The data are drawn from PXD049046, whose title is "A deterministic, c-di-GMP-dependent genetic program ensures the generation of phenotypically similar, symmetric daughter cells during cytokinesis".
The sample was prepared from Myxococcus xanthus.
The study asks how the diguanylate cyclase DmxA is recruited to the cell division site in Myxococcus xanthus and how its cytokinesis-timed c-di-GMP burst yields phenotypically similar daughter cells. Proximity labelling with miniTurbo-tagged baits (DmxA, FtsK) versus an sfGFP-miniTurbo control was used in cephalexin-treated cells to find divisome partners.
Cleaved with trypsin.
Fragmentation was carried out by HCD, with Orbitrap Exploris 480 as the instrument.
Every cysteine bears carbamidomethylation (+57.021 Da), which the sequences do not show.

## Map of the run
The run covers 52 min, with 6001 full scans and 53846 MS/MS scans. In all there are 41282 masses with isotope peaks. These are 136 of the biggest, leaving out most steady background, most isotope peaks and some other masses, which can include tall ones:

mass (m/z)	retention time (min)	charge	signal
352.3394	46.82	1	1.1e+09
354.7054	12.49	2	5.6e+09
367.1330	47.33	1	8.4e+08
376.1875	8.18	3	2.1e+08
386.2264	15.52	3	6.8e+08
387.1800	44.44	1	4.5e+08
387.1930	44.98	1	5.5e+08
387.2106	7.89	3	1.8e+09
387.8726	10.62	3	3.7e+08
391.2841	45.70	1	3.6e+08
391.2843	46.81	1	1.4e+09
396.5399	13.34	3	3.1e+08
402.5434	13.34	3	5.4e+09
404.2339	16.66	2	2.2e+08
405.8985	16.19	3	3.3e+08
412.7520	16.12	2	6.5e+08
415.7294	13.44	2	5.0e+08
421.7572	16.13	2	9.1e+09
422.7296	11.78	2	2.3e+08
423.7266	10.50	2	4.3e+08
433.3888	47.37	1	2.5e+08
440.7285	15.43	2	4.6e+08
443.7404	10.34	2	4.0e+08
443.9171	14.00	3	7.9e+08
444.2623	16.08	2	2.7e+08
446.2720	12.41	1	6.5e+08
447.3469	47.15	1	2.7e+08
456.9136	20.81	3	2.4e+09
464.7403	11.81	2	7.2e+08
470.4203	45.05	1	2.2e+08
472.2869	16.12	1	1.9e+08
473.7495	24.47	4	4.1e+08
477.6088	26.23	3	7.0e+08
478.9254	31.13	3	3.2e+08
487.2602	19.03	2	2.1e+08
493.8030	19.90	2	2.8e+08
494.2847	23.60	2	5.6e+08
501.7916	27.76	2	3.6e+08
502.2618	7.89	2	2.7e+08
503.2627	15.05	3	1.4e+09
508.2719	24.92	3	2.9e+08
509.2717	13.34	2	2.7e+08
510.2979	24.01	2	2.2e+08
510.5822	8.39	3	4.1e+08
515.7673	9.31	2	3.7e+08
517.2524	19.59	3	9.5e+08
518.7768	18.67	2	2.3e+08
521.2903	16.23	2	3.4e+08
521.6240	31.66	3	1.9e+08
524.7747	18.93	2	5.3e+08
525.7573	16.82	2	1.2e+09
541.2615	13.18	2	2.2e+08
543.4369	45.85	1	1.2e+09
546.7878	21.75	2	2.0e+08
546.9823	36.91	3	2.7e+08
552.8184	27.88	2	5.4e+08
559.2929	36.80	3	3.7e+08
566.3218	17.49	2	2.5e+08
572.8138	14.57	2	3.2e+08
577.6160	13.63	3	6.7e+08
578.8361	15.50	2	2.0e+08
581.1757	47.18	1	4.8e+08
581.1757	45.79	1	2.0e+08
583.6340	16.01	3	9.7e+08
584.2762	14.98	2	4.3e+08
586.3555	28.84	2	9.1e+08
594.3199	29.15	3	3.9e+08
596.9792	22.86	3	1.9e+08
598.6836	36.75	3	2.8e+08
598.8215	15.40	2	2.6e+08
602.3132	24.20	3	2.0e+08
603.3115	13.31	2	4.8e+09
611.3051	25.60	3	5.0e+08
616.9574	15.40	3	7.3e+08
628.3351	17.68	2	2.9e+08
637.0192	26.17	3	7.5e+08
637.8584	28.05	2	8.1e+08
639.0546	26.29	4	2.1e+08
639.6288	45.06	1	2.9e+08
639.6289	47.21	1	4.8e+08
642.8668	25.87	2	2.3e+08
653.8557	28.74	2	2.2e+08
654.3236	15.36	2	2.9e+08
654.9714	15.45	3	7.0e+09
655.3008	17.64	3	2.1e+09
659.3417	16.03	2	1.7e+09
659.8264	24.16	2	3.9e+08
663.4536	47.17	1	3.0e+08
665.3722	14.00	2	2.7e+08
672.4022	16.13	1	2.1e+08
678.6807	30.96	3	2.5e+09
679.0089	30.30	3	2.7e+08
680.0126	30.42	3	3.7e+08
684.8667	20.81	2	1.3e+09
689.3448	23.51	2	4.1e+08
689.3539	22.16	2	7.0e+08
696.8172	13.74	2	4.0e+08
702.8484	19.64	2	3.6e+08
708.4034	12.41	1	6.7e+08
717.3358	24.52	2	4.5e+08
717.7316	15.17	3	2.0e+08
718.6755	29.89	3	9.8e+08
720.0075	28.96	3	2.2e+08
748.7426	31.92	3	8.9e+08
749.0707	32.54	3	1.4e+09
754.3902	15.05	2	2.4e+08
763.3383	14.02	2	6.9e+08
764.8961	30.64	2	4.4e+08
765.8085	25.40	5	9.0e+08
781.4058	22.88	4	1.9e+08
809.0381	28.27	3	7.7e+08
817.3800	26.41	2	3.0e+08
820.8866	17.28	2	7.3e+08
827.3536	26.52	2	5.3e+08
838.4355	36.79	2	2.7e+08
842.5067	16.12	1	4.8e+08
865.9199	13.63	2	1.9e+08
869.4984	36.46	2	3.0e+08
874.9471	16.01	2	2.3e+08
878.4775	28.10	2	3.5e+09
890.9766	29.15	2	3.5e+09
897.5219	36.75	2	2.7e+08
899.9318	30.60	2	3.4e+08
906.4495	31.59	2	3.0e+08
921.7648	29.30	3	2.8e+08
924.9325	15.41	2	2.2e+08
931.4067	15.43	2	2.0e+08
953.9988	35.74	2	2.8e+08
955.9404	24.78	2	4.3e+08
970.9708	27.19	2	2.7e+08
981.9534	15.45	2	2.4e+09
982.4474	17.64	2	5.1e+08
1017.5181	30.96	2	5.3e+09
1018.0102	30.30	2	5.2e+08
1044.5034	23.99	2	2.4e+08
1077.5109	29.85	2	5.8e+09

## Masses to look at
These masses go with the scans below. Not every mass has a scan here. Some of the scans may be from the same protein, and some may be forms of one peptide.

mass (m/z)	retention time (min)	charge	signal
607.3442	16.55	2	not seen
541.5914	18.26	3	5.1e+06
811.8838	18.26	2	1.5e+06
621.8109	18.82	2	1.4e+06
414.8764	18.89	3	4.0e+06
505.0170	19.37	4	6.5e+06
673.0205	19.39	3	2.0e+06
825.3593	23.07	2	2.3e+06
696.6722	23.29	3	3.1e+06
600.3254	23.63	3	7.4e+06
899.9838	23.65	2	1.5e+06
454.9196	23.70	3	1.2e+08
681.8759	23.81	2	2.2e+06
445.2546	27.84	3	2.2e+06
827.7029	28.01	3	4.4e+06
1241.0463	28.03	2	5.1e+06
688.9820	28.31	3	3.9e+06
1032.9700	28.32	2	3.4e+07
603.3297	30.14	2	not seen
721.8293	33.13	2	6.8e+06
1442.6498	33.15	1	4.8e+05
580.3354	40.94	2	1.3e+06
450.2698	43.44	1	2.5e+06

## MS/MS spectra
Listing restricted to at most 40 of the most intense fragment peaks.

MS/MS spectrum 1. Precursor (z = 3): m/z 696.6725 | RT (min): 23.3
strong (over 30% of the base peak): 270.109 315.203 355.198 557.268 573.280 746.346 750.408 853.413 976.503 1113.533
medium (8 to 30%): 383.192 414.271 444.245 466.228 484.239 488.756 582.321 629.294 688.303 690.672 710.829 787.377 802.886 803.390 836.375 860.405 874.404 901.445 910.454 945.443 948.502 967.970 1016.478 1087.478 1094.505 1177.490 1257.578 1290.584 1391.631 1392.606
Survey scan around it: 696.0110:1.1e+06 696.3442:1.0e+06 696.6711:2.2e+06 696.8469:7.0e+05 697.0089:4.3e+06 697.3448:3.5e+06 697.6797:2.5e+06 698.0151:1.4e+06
Possible sequences:
1) GPDITIAYGINHNEYDPAK (prob. 0.99)
Protein: Glyceraldehyde-3-phosphate dehydrogenase (BHS09_13545, A0A4Y6ATE4)
Fragment ions: y3 = 315.203, y7 = 836.375, y9 = 1087.478, y11 = 1257.578, y11^2+ = 629.294, y12^2+ = 710.829, y13^2+ = 746.346, y14^2+ = 802.886, y15^2+ = 853.413, b3 = 270.109, b4 = 383.192, b5 = 484.239, y16-NH3^2+ = 901.445, b5-H2O = 466.228, a4 = 355.198, prec-H2O^3+ = 690.672, y14^2+ isotope = 803.390

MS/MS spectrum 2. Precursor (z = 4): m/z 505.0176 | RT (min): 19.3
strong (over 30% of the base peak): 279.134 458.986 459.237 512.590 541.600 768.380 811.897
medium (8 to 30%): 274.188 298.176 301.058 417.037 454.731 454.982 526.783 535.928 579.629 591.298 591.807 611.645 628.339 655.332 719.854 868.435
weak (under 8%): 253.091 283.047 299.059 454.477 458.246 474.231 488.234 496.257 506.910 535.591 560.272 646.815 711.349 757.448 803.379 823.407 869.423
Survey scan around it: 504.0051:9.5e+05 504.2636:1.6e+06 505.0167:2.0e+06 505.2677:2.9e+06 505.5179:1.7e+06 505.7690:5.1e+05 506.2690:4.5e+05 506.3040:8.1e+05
Possible sequences:
1) LAPLSPEQEHNLREEVR (prob. 0.99)
Protein: D-lysine 5,6-aminomutase subunit alpha (BHS09_21640, A0AAE6KTP2)
Fragment ions: y2 = 274.188, y8^2+ = 526.783, y9^2+ = 591.298, y10^2+ = 655.332, y11^2+ = 719.854, y12^2+ = 768.380, y12^3+ = 512.590, y13^2+ = 811.897, y13^3+ = 541.600, y14^2+ = 868.435, y15^3+ = 611.645, y15^4+ = 458.986, y10-NH3^2+ = 646.815, y13-NH3^2+ = 803.379, internal PLS = 298.176, y15^4+ isotope = 459.237

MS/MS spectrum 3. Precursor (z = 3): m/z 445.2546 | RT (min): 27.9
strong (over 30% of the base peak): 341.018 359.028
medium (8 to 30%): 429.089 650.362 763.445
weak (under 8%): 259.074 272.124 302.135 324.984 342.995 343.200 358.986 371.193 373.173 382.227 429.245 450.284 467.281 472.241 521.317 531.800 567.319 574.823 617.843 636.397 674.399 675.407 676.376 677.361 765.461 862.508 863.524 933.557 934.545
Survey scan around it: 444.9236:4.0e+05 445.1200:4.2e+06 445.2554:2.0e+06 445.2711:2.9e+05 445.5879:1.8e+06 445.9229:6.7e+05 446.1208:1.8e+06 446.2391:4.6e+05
Possible sequences:
1) VTAEAVIEAFRK (prob. 0.99)
Protein: Glyceraldehyde-3-phosphate dehydrogenase (BHS09_13545, A0A4Y6ATE4)
Fragment ions: y3 = 450.284, y4 = 521.317, y5 = 650.362, y6 = 763.445, y6^2+ = 382.227, y7 = 862.508, y8 = 933.557, y8^2+ = 467.281, y9^2+ = 531.800, y10^2+ = 567.319, y11^2+ = 617.843, b5 = 472.241

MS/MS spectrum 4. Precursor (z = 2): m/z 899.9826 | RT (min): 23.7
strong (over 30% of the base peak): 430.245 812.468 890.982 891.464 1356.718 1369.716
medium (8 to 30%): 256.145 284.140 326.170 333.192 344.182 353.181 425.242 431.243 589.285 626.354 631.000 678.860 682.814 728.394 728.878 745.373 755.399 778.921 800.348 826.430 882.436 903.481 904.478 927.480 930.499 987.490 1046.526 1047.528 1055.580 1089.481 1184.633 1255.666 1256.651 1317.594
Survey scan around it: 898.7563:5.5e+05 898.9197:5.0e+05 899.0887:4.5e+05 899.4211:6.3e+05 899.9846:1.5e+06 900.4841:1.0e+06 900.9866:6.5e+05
Possible sequences:
1) EITVTAEKDPTALPWK (prob. 0.99)
Protein: Glyceraldehyde-3-phosphate dehydrogenase (BHS09_13545, A0A4Y6ATE4)
Fragment ions: y2 = 333.192, y3 = 430.245, y7 = 812.468, y8 = 927.480, y9 = 1055.580, y10 = 1184.633, y11 = 1255.666, y12 = 1356.718, y12^2+ = 678.860, y13^2+ = 728.394, y14^2+ = 778.921, b3 = 344.182, b9 = 987.490, b12 = 1256.651, b13 = 1369.716, b3-H2O = 326.170, b4-H2O = 425.242, prec-H2O^2+ = 890.982, prec-NH3^2+ = 891.464, internal PW-CO = 256.145, internal PW = 284.140

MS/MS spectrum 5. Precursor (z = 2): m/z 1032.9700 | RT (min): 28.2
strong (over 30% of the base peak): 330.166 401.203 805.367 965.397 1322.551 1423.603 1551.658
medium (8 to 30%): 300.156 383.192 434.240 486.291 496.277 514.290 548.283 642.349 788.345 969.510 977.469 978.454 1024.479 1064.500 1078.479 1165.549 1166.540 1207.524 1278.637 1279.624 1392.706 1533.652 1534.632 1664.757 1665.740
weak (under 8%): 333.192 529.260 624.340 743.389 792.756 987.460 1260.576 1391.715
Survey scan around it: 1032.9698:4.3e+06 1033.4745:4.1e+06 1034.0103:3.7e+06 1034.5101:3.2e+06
Possible sequences:
1) TLDALQTDELCPCNWTK (prob. 0.99)
Protein: Alkyl hydroperoxide reductase C (ahpC, Q1DC07)
Fragment ions: y3 = 434.240, y4 = 548.283, y6 = 805.367, y7 = 965.397, y8 = 1078.479, y9 = 1207.524, y10 = 1322.551, y11 = 1423.603, y12 = 1551.658, b3 = 330.166, b4 = 401.203, b5 = 514.290, b6 = 642.349, b7 = 743.389, b9 = 987.460, b11 = 1260.576, y6-NH3 = 788.345, y12-H2O = 1533.652, y12-NH3 = 1534.632, b4-H2O = 383.192, b5-H2O = 496.277, b6-H2O = 624.340, a5 = 486.291, internal LDA = 300.156

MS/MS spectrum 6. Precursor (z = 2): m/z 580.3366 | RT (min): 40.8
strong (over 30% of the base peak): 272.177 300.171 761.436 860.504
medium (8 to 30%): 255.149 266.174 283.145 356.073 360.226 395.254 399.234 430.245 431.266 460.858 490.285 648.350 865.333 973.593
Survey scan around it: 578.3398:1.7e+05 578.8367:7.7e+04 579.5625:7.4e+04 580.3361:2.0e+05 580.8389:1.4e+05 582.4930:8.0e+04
Possible sequences:
1) WLVLFAWPK (prob. 0.99)
Protein: Alkyl hydroperoxide reductase C (ahpC, Q1DC07)
Fragment ions: y3 = 430.245, y5 = 648.350, y6 = 761.436, y7 = 860.504, y8 = 973.593, b2 = 300.171, a2 = 272.177, internal VLF = 360.226, internal VLFA = 431.266

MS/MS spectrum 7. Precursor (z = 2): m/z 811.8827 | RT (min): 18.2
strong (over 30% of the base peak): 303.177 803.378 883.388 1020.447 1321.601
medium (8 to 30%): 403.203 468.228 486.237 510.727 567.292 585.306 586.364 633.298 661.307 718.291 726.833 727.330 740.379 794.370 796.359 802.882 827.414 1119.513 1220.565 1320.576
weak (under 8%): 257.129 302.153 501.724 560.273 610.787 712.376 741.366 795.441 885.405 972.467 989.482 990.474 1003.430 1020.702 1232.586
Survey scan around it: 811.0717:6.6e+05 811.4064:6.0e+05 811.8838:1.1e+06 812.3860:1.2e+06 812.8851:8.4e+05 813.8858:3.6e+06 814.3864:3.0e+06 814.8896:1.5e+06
Possible sequences:
1) GLMTTVHSYTNDQR (prob. 0.99)
Protein: Glyceraldehyde-3-phosphate dehydrogenase (BHS09_13545, A0A4Y6ATE4)
Fragment ions: y2 = 303.177, y5 = 633.298, y6 = 796.359, y7 = 883.388, y8 = 1020.447, y8^2+ = 510.727, y9 = 1119.513, y9^2+ = 560.273, y10 = 1220.565, y10^2+ = 610.787, y11 = 1321.601, y11^2+ = 661.307, y12^2+ = 726.833, b3 = 302.153, b4 = 403.203, b7 = 740.379, b8 = 827.414, b9 = 990.474, b12 = 1320.576, y8-NH3 = 1003.430, y8-H2O^2+ = 501.724, b5-H2O = 486.237, b6-H2O = 585.306, b9-H2O = 972.467, a7 = 712.376, prec-H2O^2+ = 802.882, prec-NH3^2+ = 803.378, y12^2+ isotope = 727.330

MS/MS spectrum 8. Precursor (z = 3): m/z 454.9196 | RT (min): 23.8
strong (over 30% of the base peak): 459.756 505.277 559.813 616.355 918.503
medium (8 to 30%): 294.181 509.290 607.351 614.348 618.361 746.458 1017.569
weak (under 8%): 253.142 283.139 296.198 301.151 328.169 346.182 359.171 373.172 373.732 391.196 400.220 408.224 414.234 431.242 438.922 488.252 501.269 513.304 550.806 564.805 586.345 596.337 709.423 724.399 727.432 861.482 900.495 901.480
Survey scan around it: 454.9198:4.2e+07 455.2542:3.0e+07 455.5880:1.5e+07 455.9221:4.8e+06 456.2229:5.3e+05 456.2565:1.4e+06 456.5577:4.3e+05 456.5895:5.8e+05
Possible sequences:
1) MLTVGDKIPNFK (prob. 0.99)
Protein: Alkyl hydroperoxide reductase C (ahpC, Q1DC07)
Fragment ions: y2 = 294.181, y3 = 408.224, y4 = 505.277, y4^2+ = 253.142, y5 = 618.361, y6 = 746.458, y6^2+ = 373.732, y7 = 861.482, y7^2+ = 431.242, y8 = 918.503, y8^2+ = 459.756, y9 = 1017.569, y9^2+ = 509.290, y10^2+ = 559.813, y11^2+ = 616.355, b3 = 346.182, y3-NH3 = 391.196, y4-NH3 = 488.252, y8-H2O = 900.495, y8-NH3 = 901.480, y10-H2O^2+ = 550.806, y11-H2O^2+ = 607.351, b3-H2O = 328.169, internal GDK = 301.151, internal PNF = 359.171, internal TVGD = 373.172, internal VGDK = 400.220, internal GDKI = 414.234

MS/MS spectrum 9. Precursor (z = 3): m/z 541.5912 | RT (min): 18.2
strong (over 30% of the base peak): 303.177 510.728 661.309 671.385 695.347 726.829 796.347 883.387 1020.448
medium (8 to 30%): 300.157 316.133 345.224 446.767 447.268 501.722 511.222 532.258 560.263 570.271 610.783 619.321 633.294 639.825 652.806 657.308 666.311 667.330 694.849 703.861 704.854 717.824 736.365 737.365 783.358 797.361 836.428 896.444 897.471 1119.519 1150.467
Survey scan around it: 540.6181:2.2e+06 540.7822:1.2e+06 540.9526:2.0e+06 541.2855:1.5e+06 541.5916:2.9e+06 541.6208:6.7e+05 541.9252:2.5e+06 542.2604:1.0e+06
The same neutral mass as scan 7, at another charge and at about the same time. Shared peaks include scan 7's y7, y8, y8^2+, y9, y9^2+, y10^2+, y11^2+ and y12^2+.
Possible sequences:
1) GLMTTVHSYTNDQR (prob. 0.99)
Protein: Glyceraldehyde-3-phosphate dehydrogenase (BHS09_13545, A0A4Y6ATE4)
Fragment ions: y2 = 303.177, y5 = 633.294, y6 = 796.347, y7 = 883.387, y8 = 1020.448, y8^2+ = 510.728, y9 = 1119.519, y9^2+ = 560.263, y10^2+ = 610.783, y11^2+ = 661.309, y12^2+ = 726.829, y8-H2O^2+ = 501.722, y12-H2O^2+ = 717.824

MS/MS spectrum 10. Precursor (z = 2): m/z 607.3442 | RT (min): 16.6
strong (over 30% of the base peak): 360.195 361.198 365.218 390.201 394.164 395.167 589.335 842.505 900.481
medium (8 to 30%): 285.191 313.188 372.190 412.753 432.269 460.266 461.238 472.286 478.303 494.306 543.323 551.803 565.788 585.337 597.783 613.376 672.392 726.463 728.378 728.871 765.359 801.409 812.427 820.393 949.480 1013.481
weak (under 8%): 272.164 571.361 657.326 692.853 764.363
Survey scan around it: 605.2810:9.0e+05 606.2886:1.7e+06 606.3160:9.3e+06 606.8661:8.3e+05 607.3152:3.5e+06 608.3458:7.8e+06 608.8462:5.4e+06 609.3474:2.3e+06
Possible sequences: none found

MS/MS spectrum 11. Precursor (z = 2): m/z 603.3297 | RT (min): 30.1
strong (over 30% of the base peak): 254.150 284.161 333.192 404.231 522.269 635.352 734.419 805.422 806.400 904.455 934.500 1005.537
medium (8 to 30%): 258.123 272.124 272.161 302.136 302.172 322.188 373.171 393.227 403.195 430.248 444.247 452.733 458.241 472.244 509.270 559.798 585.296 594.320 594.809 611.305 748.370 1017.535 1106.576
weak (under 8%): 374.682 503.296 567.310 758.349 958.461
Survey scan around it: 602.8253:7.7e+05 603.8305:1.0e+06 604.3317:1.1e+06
Relative to scan 3, this peptide measures about 128.10 Da lighter. Recurring here: scan 3's b5. Shifted by that mass: that scan's y3 to 322.188 (y2 here), y4 to 393.227 (y3 here), y5 to 522.269 (y4 here), y6 to 635.352 (y5 here), y7 to 734.419 (y6 here).
Possible sequences:
1) VTAEAVIEAFR (prob. 0.99)
Protein: Glyceraldehyde-3-phosphate dehydrogenase (BHS09_13545, A0A4Y6ATE4)
Fragment ions: y2 = 322.188, y3 = 393.227, y4 = 522.269, y5 = 635.352, y6 = 734.419, y8 = 934.500, y9 = 1005.537, y10 = 1106.576, b3 = 272.161, b5 = 472.244, b3-H2O = 254.150, a5 = 444.247, prec-H2O^2+ = 594.320, internal AEA = 272.124, internal TAE = 302.136, internal TAEA = 373.171
Likely interfering peptide: STLVGHDTFTK/2 at m/z 603.31, with b3 = 302.172, y5 = 611.305, y8 = 904.455, b9 = 958.461, y9 = 1017.535

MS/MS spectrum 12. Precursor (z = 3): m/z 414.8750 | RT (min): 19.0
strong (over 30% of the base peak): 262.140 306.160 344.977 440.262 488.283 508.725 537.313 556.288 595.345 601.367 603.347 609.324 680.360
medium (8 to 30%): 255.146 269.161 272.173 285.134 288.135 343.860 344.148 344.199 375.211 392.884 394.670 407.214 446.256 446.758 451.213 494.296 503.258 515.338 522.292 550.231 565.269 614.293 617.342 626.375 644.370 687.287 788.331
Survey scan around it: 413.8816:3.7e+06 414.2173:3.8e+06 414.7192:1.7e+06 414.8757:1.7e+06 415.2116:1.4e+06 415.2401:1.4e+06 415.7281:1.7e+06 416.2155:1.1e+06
Possible sequences:
1) ILDLTHEDMR (prob. 0.99)
Protein: Glyceraldehyde-3-phosphate dehydrogenase (BHS09_13545, A0A4Y6ATE4)
Fragment ions: y2 = 306.160, y4 = 550.231, y5 = 687.287, y5^2+ = 344.148, y6 = 788.331, y6^2+ = 394.670, y7^2+ = 451.213, y8^2+ = 508.725, y9^2+ = 565.269

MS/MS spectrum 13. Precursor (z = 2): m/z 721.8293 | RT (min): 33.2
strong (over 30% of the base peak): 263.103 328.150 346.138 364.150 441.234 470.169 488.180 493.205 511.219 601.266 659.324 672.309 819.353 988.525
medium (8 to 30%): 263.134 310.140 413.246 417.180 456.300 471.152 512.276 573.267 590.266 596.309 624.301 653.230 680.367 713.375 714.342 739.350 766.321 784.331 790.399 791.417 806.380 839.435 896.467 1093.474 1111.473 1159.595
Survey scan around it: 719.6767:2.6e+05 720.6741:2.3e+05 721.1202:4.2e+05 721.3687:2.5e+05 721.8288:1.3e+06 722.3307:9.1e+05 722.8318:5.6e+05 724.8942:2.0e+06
Possible sequences:
1) DFTFICPTEIAE (prob. 0.99)
Protein: Alkyl hydroperoxide reductase C (ahpC, Q1DC07)
Fragment ions: y6 = 659.324, y7 = 819.353, b2 = 263.103, b3 = 364.150, b4 = 511.219, b5 = 624.301, b6 = 784.331, b9 = 1111.473, b3-H2O = 346.138, b4-H2O = 493.205, b6-H2O = 766.321, b9-H2O = 1093.474, a5 = 596.309, internal PTE-H2O = 310.140, internal PTE = 328.150, internal PTEI = 441.234, internal CPTE = 488.180

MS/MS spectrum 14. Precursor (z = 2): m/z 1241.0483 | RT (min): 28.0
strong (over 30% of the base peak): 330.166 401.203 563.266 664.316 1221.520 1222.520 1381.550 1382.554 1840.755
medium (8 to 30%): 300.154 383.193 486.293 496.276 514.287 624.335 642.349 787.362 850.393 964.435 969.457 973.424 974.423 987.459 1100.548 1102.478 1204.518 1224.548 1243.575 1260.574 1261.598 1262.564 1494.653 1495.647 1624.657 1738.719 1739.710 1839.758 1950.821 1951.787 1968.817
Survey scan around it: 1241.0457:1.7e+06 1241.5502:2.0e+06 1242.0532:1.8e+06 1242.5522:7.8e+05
Relative to scan 5, this peptide measures about 416.16 Da heavier. Recurring here: that scan's b3, b4, b5, b6, b9 and b11. Moved by the same mass: that scan's y3 to 850.393 (y7 here), y4 to 964.435 (y8 here), y6 to 1221.520 (y10 here), y7 to 1381.550 (y11 here), y10 to 1738.719 (y14 here).
Possible sequences:
1) TLDALQTDELCPCNWTKGEET (prob. 0.99)
Protein: Alkyl hydroperoxide reductase C (ahpC, Q1DC07)
Fragment ions: y5 = 563.266, y6 = 664.316, y7 = 850.393, y8 = 964.435, y10 = 1221.520, y11 = 1381.550, y14 = 1738.719, y15 = 1839.758, b3 = 330.166, b4 = 401.203, b5 = 514.287, b6 = 642.349, b9 = 987.459, b10 = 1100.548, b11 = 1260.574, b4-H2O = 383.193, b5-H2O = 496.276, b6-H2O = 624.335, b9-H2O = 969.457, a5 = 486.293, internal LDA = 300.154, y10 isotope = 1222.520, y11 isotope = 1382.554, y14 isotope = 1739.710

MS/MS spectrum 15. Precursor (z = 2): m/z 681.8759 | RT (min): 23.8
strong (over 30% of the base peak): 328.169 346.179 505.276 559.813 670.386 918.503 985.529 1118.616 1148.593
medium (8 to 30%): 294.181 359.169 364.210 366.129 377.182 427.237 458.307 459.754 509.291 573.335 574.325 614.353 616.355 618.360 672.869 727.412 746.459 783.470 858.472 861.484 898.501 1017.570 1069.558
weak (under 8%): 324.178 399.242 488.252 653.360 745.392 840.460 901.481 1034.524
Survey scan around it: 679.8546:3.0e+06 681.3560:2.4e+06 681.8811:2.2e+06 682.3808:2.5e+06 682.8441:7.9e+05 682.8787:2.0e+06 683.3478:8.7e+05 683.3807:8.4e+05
Same neutral mass as scan 8, in a different charge state and at about the same time. Recurring here: scan 8's y6, y7, y8, y8^2+, y9, y9^2+, y10^2+ and y11^2+.
Possible sequences:
1) MLTVGDKIPNFK (prob. 0.99)
Protein: Alkyl hydroperoxide reductase C (ahpC, Q1DC07)
Fragment ions: y2 = 294.181, y4 = 505.276, y5 = 618.360, y6 = 746.459, y7 = 861.484, y8 = 918.503, y8^2+ = 459.754, y9 = 1017.570, y9^2+ = 509.291, y10 = 1118.616, y10^2+ = 559.813, y11^2+ = 616.355, b3 = 346.179, b7 = 745.392, b8 = 858.472, y4-NH3 = 488.252, y8-NH3 = 901.481, b3-H2O = 328.169, b4-H2O = 427.237, b8-H2O = 840.460, prec-H2O^2+ = 672.869, internal PNF = 359.169

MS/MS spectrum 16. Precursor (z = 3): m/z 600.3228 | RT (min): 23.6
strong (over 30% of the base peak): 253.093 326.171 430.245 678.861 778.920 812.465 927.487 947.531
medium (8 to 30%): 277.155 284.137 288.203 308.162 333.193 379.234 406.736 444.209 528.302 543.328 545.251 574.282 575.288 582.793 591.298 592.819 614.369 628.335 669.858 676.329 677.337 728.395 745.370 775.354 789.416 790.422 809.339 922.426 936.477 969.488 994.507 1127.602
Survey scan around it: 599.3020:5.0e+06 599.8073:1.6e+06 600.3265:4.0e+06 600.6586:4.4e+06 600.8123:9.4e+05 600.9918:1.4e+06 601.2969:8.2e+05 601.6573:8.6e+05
Same neutral mass as scan 4, in a different charge state and at about the same time. Shared peaks include scan 4's y2, y3, y7, y8, y12^2+, y13^2+ and y14^2+.
Possible sequences:
1) EITVTAEKDPTALPWK (prob. 0.99)
Protein: Glyceraldehyde-3-phosphate dehydrogenase (BHS09_13545, A0A4Y6ATE4)
Fragment ions: y2 = 333.193, y3 = 430.245, y4 = 543.328, y5 = 614.369, y7 = 812.465, y7^2+ = 406.736, y8 = 927.487, y9^2+ = 528.302, y10^2+ = 592.819, y11^2+ = 628.335, y12^2+ = 678.861, y13^2+ = 728.395, y14^2+ = 778.920, y12-H2O^2+ = 669.858, b3-H2O = 326.171, b9-H2O = 969.488, internal PW = 284.137, internal AEKD = 444.209

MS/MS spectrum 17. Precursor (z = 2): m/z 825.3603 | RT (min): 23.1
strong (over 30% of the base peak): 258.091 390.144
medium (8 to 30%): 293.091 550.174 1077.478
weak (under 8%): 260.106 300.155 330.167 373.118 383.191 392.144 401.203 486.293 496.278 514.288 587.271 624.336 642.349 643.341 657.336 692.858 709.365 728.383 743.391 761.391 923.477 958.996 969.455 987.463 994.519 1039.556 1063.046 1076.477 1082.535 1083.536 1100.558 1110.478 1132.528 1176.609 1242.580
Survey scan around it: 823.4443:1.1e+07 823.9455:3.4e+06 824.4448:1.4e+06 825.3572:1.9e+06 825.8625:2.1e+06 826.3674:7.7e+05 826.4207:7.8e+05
Relative to scan 5, this peptide measures about 415.22 Da lighter. The peaks in common include that scan's b3, b4, b5, b6, b7 and b9. Shifted by that mass: that scan's y6 to 390.144 (y3 here), y7 to 550.174 (y4 here).
Possible sequences:
1) TLDALQTDELCPCN (prob. 0.99)
Protein: Alkyl hydroperoxide reductase C (ahpC, Q1DC07)
Fragment ions: y2 = 293.091, y3 = 390.144, y4 = 550.174, b3 = 330.167, b4 = 401.203, b5 = 514.288, b6 = 642.349, b7 = 743.391, b9 = 987.463, b10 = 1100.558, y3-NH3 = 373.118, b4-H2O = 383.191, b5-H2O = 496.278, b6-H2O = 624.336, b9-H2O = 969.455, b10-H2O = 1082.535, a5 = 486.293, internal CP = 258.091, internal LDA = 300.155, b10-H2O isotope = 1083.536

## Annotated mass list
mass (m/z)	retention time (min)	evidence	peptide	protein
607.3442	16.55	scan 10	unassigned	-
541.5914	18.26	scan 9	GLMTTVHSYTNDQR	Glyceraldehyde-3-phosphate dehydrogenase (A0A4Y6ATE4)
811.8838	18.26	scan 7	GLMTTVHSYTNDQR	Glyceraldehyde-3-phosphate dehydrogenase (A0A4Y6ATE4)
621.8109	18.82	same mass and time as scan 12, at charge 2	ILDLTHEDMR	Glyceraldehyde-3-phosphate dehydrogenase (A0A4Y6ATE4)
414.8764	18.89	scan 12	ILDLTHEDMR	Glyceraldehyde-3-phosphate dehydrogenase (A0A4Y6ATE4)
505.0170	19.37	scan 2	LAPLSPEQEHNLREEVR	D-lysine 5,6-aminomutase subunit alpha (A0AAE6KTP2)
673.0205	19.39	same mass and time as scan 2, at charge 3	LAPLSPEQEHNLREEVR	D-lysine 5,6-aminomutase subunit alpha (A0AAE6KTP2)
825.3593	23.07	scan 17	TLDALQTDELCPCN	ahpC
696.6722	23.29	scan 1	GPDITIAYGINHNEYDPAK	Glyceraldehyde-3-phosphate dehydrogenase (A0A4Y6ATE4)
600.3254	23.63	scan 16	EITVTAEKDPTALPWK	Glyceraldehyde-3-phosphate dehydrogenase (A0A4Y6ATE4)
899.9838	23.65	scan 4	EITVTAEKDPTALPWK	Glyceraldehyde-3-phosphate dehydrogenase (A0A4Y6ATE4)
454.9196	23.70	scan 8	MLTVGDKIPNFK	ahpC
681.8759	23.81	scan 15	MLTVGDKIPNFK	ahpC
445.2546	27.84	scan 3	VTAEAVIEAFRK	Glyceraldehyde-3-phosphate dehydrogenase (A0A4Y6ATE4)
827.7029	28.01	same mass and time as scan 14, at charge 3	TLDALQTDELCPCNWTKGEET	ahpC
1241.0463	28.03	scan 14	TLDALQTDELCPCNWTKGEET	ahpC
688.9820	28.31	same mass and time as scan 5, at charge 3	TLDALQTDELCPCNWTK	ahpC
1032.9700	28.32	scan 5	TLDALQTDELCPCNWTK	ahpC
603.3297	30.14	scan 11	VTAEAVIEAFR	Glyceraldehyde-3-phosphate dehydrogenase (A0A4Y6ATE4)
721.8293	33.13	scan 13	DFTFICPTEIAE	ahpC
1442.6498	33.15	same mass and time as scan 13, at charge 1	DFTFICPTEIAE	ahpC
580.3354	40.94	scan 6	WLVLFAWPK	ahpC
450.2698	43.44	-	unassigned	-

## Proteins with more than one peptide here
- Scans 1, 3, 4, 7, 9, 11, 12 and 16: 6 peptides of Glyceraldehyde-3-phosphate dehydrogenase (BHS09_13545, A0A4Y6ATE4). These scans cover residues 72-87, 126-144, 174-197 and 253-264 of its 336 residues.
- Scans 5, 6, 8, 13, 14, 15 and 17: 6 peptides of Alkyl hydroperoxide reductase C (ahpC, Q1DC07). These scans cover residues 1-12, 37-57 and 155-175 of its 184 residues.